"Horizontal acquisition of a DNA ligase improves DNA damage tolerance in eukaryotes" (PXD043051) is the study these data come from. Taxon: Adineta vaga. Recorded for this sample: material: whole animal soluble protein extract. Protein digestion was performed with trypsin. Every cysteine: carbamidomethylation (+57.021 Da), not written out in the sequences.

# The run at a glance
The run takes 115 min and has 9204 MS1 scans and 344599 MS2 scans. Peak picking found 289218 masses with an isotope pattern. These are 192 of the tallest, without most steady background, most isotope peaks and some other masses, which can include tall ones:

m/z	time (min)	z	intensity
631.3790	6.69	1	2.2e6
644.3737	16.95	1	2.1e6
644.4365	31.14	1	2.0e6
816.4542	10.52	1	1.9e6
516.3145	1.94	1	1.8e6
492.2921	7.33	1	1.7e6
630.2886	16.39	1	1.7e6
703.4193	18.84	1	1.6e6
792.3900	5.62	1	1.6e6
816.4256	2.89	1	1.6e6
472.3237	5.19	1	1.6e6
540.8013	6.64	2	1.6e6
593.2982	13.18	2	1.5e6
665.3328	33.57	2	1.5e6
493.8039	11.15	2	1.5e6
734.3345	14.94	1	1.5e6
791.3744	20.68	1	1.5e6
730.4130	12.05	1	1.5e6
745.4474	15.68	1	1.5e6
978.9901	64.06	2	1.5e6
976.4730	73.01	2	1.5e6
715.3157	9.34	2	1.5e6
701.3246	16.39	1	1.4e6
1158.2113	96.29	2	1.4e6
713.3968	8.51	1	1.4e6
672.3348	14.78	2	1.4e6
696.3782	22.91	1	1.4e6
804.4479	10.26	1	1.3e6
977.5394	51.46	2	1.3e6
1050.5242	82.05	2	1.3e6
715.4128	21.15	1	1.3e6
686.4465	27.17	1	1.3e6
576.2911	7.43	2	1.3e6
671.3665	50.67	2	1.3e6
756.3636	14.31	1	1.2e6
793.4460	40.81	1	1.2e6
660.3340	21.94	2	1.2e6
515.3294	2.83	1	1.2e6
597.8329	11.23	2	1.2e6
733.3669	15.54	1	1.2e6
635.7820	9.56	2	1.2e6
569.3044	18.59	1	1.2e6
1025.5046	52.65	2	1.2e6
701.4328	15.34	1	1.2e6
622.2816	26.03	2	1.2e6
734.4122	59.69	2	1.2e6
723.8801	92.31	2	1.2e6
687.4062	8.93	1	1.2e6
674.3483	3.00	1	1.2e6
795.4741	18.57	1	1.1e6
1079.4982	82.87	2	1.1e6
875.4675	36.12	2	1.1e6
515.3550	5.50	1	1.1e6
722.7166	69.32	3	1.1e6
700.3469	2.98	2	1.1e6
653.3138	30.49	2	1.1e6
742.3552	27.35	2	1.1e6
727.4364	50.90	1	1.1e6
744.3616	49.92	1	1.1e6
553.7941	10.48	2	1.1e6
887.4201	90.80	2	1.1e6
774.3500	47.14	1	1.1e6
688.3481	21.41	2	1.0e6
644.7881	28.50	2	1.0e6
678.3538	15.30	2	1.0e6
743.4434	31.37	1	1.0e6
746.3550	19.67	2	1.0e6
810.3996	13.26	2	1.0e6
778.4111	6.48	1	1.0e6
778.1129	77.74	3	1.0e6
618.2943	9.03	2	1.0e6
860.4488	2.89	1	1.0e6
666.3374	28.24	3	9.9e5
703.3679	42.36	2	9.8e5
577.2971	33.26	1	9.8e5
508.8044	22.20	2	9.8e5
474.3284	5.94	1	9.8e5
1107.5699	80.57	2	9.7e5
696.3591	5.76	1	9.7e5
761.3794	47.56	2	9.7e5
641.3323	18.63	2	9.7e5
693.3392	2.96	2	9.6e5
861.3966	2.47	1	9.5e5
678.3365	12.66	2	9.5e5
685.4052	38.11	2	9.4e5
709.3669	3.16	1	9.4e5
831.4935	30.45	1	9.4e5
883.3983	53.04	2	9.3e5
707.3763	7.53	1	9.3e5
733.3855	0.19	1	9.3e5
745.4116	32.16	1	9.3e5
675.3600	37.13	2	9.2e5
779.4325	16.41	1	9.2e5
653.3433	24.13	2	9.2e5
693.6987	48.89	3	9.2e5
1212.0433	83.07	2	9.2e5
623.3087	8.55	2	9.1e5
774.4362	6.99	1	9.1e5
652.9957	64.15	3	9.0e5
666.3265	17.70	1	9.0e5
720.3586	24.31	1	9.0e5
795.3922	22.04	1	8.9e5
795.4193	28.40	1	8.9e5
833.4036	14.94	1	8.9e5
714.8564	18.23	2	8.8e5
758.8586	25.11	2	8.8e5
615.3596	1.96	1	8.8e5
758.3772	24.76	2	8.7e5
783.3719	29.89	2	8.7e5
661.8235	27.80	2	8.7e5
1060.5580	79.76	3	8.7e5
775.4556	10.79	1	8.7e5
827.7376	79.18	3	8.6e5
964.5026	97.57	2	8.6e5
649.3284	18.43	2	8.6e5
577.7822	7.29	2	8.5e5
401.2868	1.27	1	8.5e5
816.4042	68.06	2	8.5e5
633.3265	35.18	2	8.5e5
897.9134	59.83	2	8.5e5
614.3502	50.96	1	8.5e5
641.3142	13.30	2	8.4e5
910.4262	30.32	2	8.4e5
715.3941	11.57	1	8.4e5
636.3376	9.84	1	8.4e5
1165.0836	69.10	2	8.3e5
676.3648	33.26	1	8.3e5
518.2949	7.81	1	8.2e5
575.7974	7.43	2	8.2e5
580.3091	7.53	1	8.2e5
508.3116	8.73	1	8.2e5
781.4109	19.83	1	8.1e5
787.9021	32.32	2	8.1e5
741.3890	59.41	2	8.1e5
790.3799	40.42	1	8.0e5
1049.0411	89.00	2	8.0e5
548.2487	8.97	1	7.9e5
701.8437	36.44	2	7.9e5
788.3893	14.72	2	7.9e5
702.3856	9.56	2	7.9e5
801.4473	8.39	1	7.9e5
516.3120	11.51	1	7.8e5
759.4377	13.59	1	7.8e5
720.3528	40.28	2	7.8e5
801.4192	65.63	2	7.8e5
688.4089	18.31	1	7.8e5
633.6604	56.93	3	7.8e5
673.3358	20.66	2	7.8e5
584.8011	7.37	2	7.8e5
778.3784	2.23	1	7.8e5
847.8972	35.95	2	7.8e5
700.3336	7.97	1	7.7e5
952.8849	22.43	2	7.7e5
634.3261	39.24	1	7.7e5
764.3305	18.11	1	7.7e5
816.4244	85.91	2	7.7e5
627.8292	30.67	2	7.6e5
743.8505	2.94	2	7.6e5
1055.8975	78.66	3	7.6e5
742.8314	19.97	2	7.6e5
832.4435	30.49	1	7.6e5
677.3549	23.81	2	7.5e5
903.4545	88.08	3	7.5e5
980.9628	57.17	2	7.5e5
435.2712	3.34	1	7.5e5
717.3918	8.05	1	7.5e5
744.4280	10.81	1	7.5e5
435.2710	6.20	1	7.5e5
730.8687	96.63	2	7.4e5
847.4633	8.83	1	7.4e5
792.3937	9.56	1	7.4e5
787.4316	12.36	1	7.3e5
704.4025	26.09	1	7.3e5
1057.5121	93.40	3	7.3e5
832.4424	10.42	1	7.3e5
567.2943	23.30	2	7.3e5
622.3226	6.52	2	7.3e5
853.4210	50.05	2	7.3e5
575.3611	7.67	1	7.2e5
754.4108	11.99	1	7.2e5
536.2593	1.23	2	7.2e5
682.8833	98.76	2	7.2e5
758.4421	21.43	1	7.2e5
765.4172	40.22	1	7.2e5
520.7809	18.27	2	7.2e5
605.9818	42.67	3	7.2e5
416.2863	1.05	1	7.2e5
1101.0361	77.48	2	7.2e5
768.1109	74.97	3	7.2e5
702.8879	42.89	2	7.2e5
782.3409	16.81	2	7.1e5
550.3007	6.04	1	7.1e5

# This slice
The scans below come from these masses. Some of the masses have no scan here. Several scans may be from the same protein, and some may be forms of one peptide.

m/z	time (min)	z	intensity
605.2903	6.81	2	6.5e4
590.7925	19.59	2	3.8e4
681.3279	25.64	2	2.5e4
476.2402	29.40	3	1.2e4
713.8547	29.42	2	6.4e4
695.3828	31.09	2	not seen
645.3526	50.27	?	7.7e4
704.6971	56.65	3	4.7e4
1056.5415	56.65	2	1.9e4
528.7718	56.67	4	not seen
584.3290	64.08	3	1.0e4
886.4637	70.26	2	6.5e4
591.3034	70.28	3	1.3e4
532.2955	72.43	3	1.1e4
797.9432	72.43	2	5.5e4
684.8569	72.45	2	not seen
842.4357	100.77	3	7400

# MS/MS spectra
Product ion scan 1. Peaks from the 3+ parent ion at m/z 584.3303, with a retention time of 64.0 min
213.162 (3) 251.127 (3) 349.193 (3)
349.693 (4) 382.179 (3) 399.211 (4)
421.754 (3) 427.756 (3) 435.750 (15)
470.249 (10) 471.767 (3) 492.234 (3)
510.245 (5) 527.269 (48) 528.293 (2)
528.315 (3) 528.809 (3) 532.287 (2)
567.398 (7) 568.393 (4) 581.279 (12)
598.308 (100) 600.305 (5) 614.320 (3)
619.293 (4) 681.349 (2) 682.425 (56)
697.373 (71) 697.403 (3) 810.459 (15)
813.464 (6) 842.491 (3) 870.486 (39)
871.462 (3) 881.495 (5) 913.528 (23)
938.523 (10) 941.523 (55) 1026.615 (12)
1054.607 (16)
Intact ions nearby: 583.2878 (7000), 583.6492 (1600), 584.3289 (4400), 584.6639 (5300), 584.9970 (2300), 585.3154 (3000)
Assignment: RLIALDMGALVAGASHR (confidence 99%)
Assignments:
213.162: int. LV
349.193: y7++
382.179: y3-NH3
399.211: y3
435.750: b8++
470.249: y4
510.245: y5-NH3
527.269: y5
567.398: b5
581.279: y6-NH3
598.308: y6
682.425: b6
697.373: y7
810.459: y8
813.464: b7
842.491: a8
870.486: b8
881.495: y9
913.528: a9
938.523: y10
941.523: b9
1026.615: a10
1054.607: b10

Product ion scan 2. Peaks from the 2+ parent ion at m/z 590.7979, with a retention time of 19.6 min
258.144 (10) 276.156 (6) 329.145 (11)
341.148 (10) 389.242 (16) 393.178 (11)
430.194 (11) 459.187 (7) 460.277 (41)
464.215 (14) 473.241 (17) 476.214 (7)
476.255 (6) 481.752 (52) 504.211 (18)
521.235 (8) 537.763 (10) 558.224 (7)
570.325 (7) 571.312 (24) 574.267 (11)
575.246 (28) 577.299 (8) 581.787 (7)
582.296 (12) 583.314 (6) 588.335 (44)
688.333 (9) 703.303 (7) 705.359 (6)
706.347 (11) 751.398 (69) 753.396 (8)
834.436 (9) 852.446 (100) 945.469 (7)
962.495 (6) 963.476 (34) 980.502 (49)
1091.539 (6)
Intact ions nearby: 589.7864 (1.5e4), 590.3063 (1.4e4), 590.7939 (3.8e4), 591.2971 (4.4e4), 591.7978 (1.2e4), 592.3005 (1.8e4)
Assignment: AEQTYQALEK (confidence 99%)
Assignments:
258.144: y2-H2O
276.156: y2
329.145: b3
389.242: y3
393.178: int. QTY
430.194: b4
460.277: y4
464.215: int. TYQA
481.752: y8-H2O++
521.235: int. QTYQ
570.325: y5-H2O
571.312: y5-NH3
575.246: b5-H2O
581.787: parent-H2O++
588.335: y5
703.303: b6-H2O
751.398: y6
834.436: y7-H2O
852.446: y7
962.495: y8-H2O
963.476: y8-NH3
980.502: y8
1091.539: y9-H2O

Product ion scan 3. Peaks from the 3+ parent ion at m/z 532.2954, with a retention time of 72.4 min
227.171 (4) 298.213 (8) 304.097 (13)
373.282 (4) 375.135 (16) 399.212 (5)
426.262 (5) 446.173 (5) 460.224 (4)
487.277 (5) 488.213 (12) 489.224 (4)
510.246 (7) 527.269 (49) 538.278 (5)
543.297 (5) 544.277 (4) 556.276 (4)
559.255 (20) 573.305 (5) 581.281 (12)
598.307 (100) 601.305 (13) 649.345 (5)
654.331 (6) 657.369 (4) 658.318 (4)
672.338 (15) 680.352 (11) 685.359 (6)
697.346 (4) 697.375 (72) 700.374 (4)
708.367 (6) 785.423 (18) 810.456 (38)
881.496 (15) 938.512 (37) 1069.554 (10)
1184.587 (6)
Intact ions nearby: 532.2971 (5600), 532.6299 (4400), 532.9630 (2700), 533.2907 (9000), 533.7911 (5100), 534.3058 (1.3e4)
Against scan 1, this peptide measures about 156.10 Da lighter. Recurring here: that scan's y3, y5, y6, y7, y8, y9 and y10. Shifted by that mass: that scan's b7 to 657.369 (b6 here), b9 to 785.423 (b8 here).
Assignment: LIALDMGALVAGASHR (confidence 99%)
Assignments:
227.171: b2
298.213: b3
304.097: int. DMG
375.135: int. DMGA
399.212: y3
510.246: y5-NH3
527.269: y5
581.281: y6-NH3
598.307: y6
649.345: y13++
657.369: b6
680.352: y7-NH3
697.375: y7
785.423: b8
810.456: y8
881.496: y9
938.512: y10
1069.554: y11
1184.587: y12

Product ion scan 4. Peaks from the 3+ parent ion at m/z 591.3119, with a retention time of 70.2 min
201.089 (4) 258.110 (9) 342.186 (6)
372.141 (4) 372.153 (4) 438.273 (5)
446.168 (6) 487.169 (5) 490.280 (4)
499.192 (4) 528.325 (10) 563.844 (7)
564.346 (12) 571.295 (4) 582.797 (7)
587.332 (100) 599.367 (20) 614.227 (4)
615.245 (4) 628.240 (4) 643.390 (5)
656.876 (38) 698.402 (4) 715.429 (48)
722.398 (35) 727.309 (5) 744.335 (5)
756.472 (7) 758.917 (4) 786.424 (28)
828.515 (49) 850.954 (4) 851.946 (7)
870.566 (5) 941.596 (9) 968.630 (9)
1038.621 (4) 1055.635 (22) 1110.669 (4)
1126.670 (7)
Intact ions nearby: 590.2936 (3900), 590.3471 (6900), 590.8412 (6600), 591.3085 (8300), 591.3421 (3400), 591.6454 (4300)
Assignment: AEGAMDAANLLKPMLAR (confidence 99%)
Assignments:
201.089: b2
258.110: b3
342.186: int. PML
372.153: int. DAAN
490.280: y4
528.325: y9++
563.844: y10++
587.332: y5
599.367: y11++
628.240: b7-H2O
656.876: y12++
698.402: y6-NH3
715.429: y6
722.398: y13++
786.424: y15++
828.515: y7
850.954: y16++
941.596: y8
1038.621: y9-NH3
1055.635: y9
1126.670: y10

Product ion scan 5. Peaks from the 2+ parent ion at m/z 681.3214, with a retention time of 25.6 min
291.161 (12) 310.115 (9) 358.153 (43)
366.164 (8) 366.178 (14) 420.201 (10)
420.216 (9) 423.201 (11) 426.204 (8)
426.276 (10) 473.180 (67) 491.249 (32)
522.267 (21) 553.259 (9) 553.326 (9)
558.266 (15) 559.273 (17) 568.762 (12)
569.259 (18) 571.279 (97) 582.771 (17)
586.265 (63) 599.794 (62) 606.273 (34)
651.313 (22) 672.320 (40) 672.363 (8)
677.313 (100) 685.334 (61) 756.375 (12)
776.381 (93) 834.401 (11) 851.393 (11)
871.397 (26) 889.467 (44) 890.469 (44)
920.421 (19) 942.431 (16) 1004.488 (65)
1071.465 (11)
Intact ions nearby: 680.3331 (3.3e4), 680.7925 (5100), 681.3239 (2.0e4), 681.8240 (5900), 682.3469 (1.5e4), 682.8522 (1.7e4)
Assignment: YGHDLVADAESGK (confidence 99%)
Assignments:
310.115: int. GHD
358.153: b3
366.178: int. HDL
420.216: y4
423.201: int. GHDL
473.180: b4
491.249: y5
558.266: a5
571.279: y11++
586.265: b5
599.794: y12++
606.273: y6
672.320: parent-H2O++
677.313: y7
685.334: b6
756.375: b7
776.381: y8
871.397: b8
889.467: y9
890.469: y9 iso1
942.431: b9
1004.488: y10
1071.465: b10

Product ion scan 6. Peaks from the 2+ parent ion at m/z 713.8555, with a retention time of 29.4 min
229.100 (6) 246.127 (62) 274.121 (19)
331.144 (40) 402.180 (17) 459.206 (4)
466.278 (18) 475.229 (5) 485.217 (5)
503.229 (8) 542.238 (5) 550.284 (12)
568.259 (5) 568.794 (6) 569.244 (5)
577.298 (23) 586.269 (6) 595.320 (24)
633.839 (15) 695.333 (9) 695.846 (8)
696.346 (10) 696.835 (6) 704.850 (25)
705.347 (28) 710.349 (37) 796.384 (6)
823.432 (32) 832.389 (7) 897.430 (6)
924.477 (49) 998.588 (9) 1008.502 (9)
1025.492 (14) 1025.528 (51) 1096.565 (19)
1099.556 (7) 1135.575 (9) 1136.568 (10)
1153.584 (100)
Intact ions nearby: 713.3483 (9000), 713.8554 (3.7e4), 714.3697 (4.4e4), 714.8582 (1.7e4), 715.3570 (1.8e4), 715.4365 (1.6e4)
Assignment: CIGATTLDEYRK (confidence 99%)
Assignments:
246.127: a2
274.121: b2
331.144: b3
402.180: b4
459.206: int. TLDE
466.278: y3
485.217: b5-H2O
503.229: b5
577.298: y10++
586.269: b6-H2O
595.320: y4
633.839: y11++
704.850: parent-H2O++
705.347: parent-NH3++
710.349: y5
823.432: y6
832.389: b8
924.477: y7
1008.502: y8-NH3
1025.528: y8
1096.565: y9
1135.575: y10-H2O
1136.568: y10-NH3
1153.584: y10

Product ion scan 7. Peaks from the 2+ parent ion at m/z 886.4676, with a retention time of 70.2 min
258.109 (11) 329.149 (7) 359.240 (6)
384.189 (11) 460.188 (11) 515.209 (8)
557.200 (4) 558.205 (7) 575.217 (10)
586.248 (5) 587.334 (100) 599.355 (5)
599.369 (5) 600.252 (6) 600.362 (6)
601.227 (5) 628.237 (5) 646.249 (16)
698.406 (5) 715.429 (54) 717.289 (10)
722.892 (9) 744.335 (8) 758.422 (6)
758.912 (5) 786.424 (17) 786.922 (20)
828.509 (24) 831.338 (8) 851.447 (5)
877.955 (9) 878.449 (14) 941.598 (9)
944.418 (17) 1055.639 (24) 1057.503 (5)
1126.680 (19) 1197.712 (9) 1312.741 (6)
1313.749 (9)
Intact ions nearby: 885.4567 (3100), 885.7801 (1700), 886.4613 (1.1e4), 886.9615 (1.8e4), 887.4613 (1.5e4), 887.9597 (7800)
The same neutral mass as scan 4, at another charge and at about the same time. Recurring here: scan 4's y5, y6, y7, y8, y9, y10, y11++ and y15++.
Assignment: AEGAMDAANLLKPMLAR (confidence 99%)
Assignments:
258.109: b3
329.149: b4
359.240: y3
460.188: b5
557.200: b6-H2O
575.217: b6
587.334: y5
599.355: y11++
628.237: b7-H2O
646.249: b7
698.406: y6-NH3
715.429: y6
717.289: b8
786.424: y15++
786.922: y15++ iso1
828.509: y7
831.338: b9
877.955: parent-NH3++
878.449: parent-NH3++ iso1
941.598: y8
944.418: b10
1055.639: y9
1057.503: b11
1126.680: y10
1197.712: y11
1312.741: y12
1313.749: y12 iso1

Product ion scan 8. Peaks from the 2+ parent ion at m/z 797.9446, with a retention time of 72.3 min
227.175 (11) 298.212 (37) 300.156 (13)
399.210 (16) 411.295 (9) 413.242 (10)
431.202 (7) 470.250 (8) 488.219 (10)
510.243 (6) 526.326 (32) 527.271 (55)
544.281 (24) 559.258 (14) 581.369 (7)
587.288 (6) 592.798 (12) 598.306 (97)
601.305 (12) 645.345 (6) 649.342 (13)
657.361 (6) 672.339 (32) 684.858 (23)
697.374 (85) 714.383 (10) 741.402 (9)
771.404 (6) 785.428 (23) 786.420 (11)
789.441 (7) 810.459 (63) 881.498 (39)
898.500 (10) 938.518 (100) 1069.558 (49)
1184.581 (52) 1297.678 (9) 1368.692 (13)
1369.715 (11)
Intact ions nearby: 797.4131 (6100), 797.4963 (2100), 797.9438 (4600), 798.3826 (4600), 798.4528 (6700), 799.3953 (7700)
Same neutral mass as scan 3, in a different charge state and at about the same time. The peaks in common include that scan's y6, y7, y8, y9, y10, y11, y12 and y13++.
Assignment: LIALDMGALVAGASHR (confidence 99%)
Assignments:
227.175: b2
298.212: b3
300.156: int. ALD
399.210: y3
411.295: b4
413.242: int. IALD
470.250: y4
510.243: y5-NH3
526.326: b5
527.271: y5
592.798: y12++
598.306: y6
649.342: y13++
657.361: b6
684.858: y14++
697.374: y7
714.383: b7
741.402: y15++
785.428: b8
789.441: parent-NH3++
810.459: y8
881.498: y9
898.500: b9
938.518: y10
1069.558: y11
1184.581: y12
1297.678: y13
1368.692: y14

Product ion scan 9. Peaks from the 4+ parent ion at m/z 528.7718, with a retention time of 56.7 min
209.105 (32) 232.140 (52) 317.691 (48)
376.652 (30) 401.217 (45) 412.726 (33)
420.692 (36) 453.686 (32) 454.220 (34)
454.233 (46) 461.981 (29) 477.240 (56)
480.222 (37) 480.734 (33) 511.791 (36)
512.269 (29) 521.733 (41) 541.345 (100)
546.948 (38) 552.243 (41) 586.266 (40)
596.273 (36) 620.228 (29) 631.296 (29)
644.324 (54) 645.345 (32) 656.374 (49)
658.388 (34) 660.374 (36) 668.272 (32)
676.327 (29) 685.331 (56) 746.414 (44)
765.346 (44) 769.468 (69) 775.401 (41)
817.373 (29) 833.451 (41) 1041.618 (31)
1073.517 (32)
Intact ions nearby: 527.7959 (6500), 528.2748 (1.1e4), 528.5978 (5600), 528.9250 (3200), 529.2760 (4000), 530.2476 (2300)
Assignment: YGHDLVADAESGKLDPVIGR (confidence 90%)
Assignments:
232.140: y2
541.345: y5
586.266: b5
656.374: y6
685.331: b6
769.468: y7
1041.618: y10

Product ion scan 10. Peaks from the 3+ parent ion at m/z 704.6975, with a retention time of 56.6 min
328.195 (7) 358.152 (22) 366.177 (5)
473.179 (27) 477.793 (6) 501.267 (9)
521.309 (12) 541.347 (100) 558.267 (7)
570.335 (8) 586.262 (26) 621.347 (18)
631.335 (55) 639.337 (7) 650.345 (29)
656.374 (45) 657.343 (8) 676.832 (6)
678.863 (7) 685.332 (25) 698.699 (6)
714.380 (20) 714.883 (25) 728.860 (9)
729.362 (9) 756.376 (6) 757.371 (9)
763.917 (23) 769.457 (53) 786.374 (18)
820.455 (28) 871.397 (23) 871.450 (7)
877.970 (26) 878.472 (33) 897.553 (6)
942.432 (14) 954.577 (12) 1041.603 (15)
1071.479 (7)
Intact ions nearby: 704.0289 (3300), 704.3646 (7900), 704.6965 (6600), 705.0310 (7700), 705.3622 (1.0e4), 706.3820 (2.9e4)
The same neutral mass as scan 9, at another charge and at about the same time. Shared peaks include scan 9's b5, b6, y5, y6, y7 and y10.
Assignment: YGHDLVADAESGKLDPVIGR (confidence 99%)
Assignments:
328.195: y3-NH3
358.152: b3
366.177: int. HDL
473.179: b4
477.793: y9++
521.309: y10++
541.347: y5
558.267: a5
586.262: b5
621.347: y12++
631.335: y18+++
650.345: y19+++
656.374: y6
678.863: y13++
685.332: b6
698.699: parent-H2O+++
714.380: y14++
714.883: y14++ iso1
728.860: b14++
729.362: b14++ iso1
756.376: b7
763.917: y15++
769.457: y7
786.374: b15++
820.455: y16++
871.397: b8
877.970: y17++
878.472: y17++ iso1
897.553: y8
942.432: b9
954.577: y9
1041.603: y10
1071.479: b10

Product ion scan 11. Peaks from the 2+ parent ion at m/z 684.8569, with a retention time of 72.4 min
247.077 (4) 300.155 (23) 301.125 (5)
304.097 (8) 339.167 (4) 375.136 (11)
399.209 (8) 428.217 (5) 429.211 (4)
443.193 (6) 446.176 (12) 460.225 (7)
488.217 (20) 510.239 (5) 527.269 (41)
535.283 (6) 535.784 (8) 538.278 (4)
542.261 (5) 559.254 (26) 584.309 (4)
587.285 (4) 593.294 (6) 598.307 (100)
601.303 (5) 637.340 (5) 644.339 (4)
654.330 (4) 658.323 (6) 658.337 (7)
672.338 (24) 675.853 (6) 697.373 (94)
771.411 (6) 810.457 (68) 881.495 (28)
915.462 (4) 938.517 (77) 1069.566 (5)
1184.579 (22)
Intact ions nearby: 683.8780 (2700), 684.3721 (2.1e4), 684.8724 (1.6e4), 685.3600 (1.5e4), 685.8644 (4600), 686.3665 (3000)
Against scan 3, this peptide measures about 226.17 Da lighter. The peaks in common include scan 3's y5, y6, y7, y8, y9, y10, y11 and y12. Moved by the same mass: scan 3's b8 to 559.254 (b6 here).
Assignment: ALDMGALVAGASHR (confidence 99%)
Assignments:
247.077: int. DM
300.155: b3
304.097: int. DMG
375.136: int. DMGA
399.209: y3
460.225: a5
488.217: b5
510.239: y5-NH3
527.269: y5
535.283: y11++
535.784: y11++ iso1
559.254: b6
598.307: y6
644.339: a7
654.330: b7-H2O
672.338: b7
675.853: parent-H2O++
697.373: y7
771.411: b8
810.457: y8
881.495: y9
938.517: y10
1069.566: y11
1184.579: y12

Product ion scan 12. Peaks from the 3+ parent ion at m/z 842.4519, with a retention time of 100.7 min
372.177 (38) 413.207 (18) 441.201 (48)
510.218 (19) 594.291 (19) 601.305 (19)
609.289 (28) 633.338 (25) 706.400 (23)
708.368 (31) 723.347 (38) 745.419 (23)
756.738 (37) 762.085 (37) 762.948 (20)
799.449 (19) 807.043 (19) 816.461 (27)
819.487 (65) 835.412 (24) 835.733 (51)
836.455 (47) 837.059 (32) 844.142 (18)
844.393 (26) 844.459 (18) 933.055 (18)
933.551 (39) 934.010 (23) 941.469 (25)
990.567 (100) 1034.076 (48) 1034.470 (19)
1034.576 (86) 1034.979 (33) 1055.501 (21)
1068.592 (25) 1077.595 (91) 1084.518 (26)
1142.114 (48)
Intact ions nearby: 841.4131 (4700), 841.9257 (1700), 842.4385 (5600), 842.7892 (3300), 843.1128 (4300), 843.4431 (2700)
Assignment: EIESSN[Deamidated]GGIILFIDEIHLVLGAGK (confidence 85%)
Assignments:
372.177: b3
441.201: b4-H2O
706.400: y13++
762.948: y14++
819.487: y15++
836.455: parent-H2O+++
933.055: y18++
933.551: y18++ iso1
990.567: y19++
1034.076: y20++
1034.576: y20++ iso1
1068.592: y21-H2O++
1077.595: y21++
1142.114: y22++

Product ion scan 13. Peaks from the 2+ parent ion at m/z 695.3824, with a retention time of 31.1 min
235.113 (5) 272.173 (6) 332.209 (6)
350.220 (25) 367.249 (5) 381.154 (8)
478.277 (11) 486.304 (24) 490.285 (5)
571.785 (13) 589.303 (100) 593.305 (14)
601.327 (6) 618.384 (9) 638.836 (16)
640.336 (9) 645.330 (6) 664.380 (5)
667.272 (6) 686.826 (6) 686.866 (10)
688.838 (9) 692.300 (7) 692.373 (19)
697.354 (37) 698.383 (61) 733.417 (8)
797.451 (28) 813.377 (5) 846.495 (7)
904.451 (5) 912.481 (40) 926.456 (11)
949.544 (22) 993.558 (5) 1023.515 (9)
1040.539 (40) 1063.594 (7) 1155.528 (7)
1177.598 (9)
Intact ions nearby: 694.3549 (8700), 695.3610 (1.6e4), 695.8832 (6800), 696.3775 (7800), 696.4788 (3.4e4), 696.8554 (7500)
Assignment: IVHQDVPDTLPR (confidence 99%)
Assignments:
272.173: y2
332.209: b3-H2O
350.220: b3
381.154: int. HQD
478.277: b4
486.304: y4
589.303: y10++
593.305: b5
601.327: y5
638.836: y11++
664.380: a6
686.866: parent-NH3++
692.373: b6
698.383: y6
797.451: y7
904.451: b8
912.481: y8
1023.515: y9-NH3
1040.539: y9
1177.598: y10

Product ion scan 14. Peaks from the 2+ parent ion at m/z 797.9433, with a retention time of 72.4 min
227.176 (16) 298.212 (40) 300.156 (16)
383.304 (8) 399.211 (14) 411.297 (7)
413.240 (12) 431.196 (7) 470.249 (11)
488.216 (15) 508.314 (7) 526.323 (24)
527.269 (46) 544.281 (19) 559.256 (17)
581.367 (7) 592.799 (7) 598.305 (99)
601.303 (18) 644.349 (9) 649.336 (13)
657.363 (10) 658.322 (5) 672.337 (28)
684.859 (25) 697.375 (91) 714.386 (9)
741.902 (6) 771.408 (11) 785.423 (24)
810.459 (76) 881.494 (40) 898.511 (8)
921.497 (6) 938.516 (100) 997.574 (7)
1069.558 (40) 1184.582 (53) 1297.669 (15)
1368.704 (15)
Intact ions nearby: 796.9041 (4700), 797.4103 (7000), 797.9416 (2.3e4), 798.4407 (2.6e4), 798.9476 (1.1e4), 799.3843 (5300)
The same precursor as scan 8 and at about the same time. The peaks in common include that scan's y10, y11, y12, y12++, y13, y13++, y14 and y14++.
Assignment: LIALDMGALVAGASHR (confidence 99%)
Assignments:
227.176: b2
298.212: b3
300.156: int. ALD
383.304: a4
399.211: y3
411.297: b4
413.240: int. IALD
431.196: int. ALDM
470.249: y4
508.314: b5-H2O
526.323: b5
527.269: y5
592.799: y12++
598.305: y6
649.336: y13++
657.363: b6
684.859: y14++
697.375: y7
714.386: b7
785.423: b8
810.459: y8
881.494: y9
898.511: b9
921.497: y10-NH3
938.516: y10
997.574: b10
1069.558: y11
1184.582: y12
1297.669: y13
1368.704: y14

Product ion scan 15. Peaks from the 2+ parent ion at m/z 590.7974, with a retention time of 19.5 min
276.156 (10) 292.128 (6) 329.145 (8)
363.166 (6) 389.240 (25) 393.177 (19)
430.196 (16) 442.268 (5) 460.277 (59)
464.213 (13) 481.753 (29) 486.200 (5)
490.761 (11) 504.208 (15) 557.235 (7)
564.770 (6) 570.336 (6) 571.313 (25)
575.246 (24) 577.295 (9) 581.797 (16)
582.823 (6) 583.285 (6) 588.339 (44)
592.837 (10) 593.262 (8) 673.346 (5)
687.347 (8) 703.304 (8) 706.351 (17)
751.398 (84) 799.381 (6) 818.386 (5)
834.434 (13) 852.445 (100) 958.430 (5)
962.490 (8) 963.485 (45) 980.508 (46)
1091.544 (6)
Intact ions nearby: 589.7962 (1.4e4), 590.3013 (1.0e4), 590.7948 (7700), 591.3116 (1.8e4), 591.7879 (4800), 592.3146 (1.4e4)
The same precursor as scan 2 and at about the same time. The peaks in common include that scan's b4, y2, y3, y4, y5, y6, y7 and y8.
Assignment: AEQTYQALEK (confidence 99%)
Assignments:
276.156: y2
292.128: int. YQ
329.145: b3
363.166: int. YQA
389.240: y3
393.177: int. QTY
430.196: b4
442.268: y4-H2O
460.277: y4
464.213: int. TYQA
481.753: y8-H2O++
490.761: y8++
570.336: y5-H2O
571.313: y5-NH3
575.246: b5-H2O
581.797: parent-H2O++
588.339: y5
593.262: b5
703.304: b6-H2O
751.398: y6
834.434: y7-H2O
852.445: y7
962.490: y8-H2O
963.485: y8-NH3
980.508: y8
1091.544: y9-H2O

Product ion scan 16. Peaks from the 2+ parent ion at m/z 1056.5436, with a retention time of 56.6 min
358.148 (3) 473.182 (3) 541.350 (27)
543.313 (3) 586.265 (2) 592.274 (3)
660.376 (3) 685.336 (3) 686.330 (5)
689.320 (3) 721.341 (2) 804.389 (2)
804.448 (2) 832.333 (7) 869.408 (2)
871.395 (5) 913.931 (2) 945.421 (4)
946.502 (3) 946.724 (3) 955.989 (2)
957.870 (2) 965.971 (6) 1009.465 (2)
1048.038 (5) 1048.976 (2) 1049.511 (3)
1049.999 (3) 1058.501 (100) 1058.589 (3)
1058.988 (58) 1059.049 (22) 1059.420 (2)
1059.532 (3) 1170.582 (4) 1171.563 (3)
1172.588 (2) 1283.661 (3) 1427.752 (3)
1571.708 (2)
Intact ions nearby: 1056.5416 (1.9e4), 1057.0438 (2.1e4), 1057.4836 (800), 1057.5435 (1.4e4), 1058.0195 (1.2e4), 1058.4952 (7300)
The same neutral mass as scan 10, at another charge and at about the same time. Recurring here: scan 10's b3, b4, b5, b6, b8 and y5.
Assignment: YGHDLVADAESGKLDPVIGR (confidence 90%)
Assignments:
358.148: b3
473.182: b4
541.350: y5
586.265: b5
685.336: b6
871.395: b8
946.502: y18++
1048.038: parent-NH3++
1427.752: y14

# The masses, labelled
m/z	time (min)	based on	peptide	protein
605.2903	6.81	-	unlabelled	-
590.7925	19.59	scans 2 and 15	AEQTYQALEK	Clp R domain-containing protein (A0A815RTB3)
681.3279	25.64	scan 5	YGHDLVADAESGK	Clp R domain-containing protein (A0A815RTB3)
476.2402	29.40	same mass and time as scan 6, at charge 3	CIGATTLDEYRK	Clp R domain-containing protein (A0A815RTB3)
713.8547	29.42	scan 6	CIGATTLDEYRK	Clp R domain-containing protein (A0A815RTB3)
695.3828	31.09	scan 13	IVHQDVPDTLPR	Clp R domain-containing protein (A0A815RTB3)
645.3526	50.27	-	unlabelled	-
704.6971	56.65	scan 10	YGHDLVADAESGKLDPVIGR	Clp R domain-containing protein (A0A815RTB3)
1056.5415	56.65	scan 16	YGHDLVADAESGKLDPVIGR	Clp R domain-containing protein (A0A815RTB3)
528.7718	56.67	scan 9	YGHDLVADAESGKLDPVIGR	Clp R domain-containing protein (A0A815RTB3)
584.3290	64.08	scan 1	RLIALDMGALVAGASHR	Clp R domain-containing protein (A0A815RTB3)
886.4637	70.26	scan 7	AEGAMDAANLLKPMLAR	Clp R domain-containing protein (A0A815RTB3)
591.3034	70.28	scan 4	AEGAMDAANLLKPMLAR	Clp R domain-containing protein (A0A815RTB3)
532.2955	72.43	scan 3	LIALDMGALVAGASHR	Clp R domain-containing protein (A0A815RTB3)
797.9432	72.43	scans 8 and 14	LIALDMGALVAGASHR	Clp R domain-containing protein (A0A815RTB3)
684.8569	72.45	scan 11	ALDMGALVAGASHR	Clp R domain-containing protein (A0A815RTB3)
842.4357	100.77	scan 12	EIESSN[Deamidated]GGIILFIDEIHLVLGAGK	Clp R domain-containing protein (A0A815RTB3)

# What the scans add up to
- Scans 1, 2, 3, 4, 5, 6, 7, 8, 9, 10, 11, 12, 13, 14, 15 and 16: 10 peptides of Clp R domain-containing protein (EDS130_LOCUS41518, A0A815RTB3, Adineta ricciae). These scans cover residues 147-176, 216-244, 257-297 and 302-313 of its 1159 residues.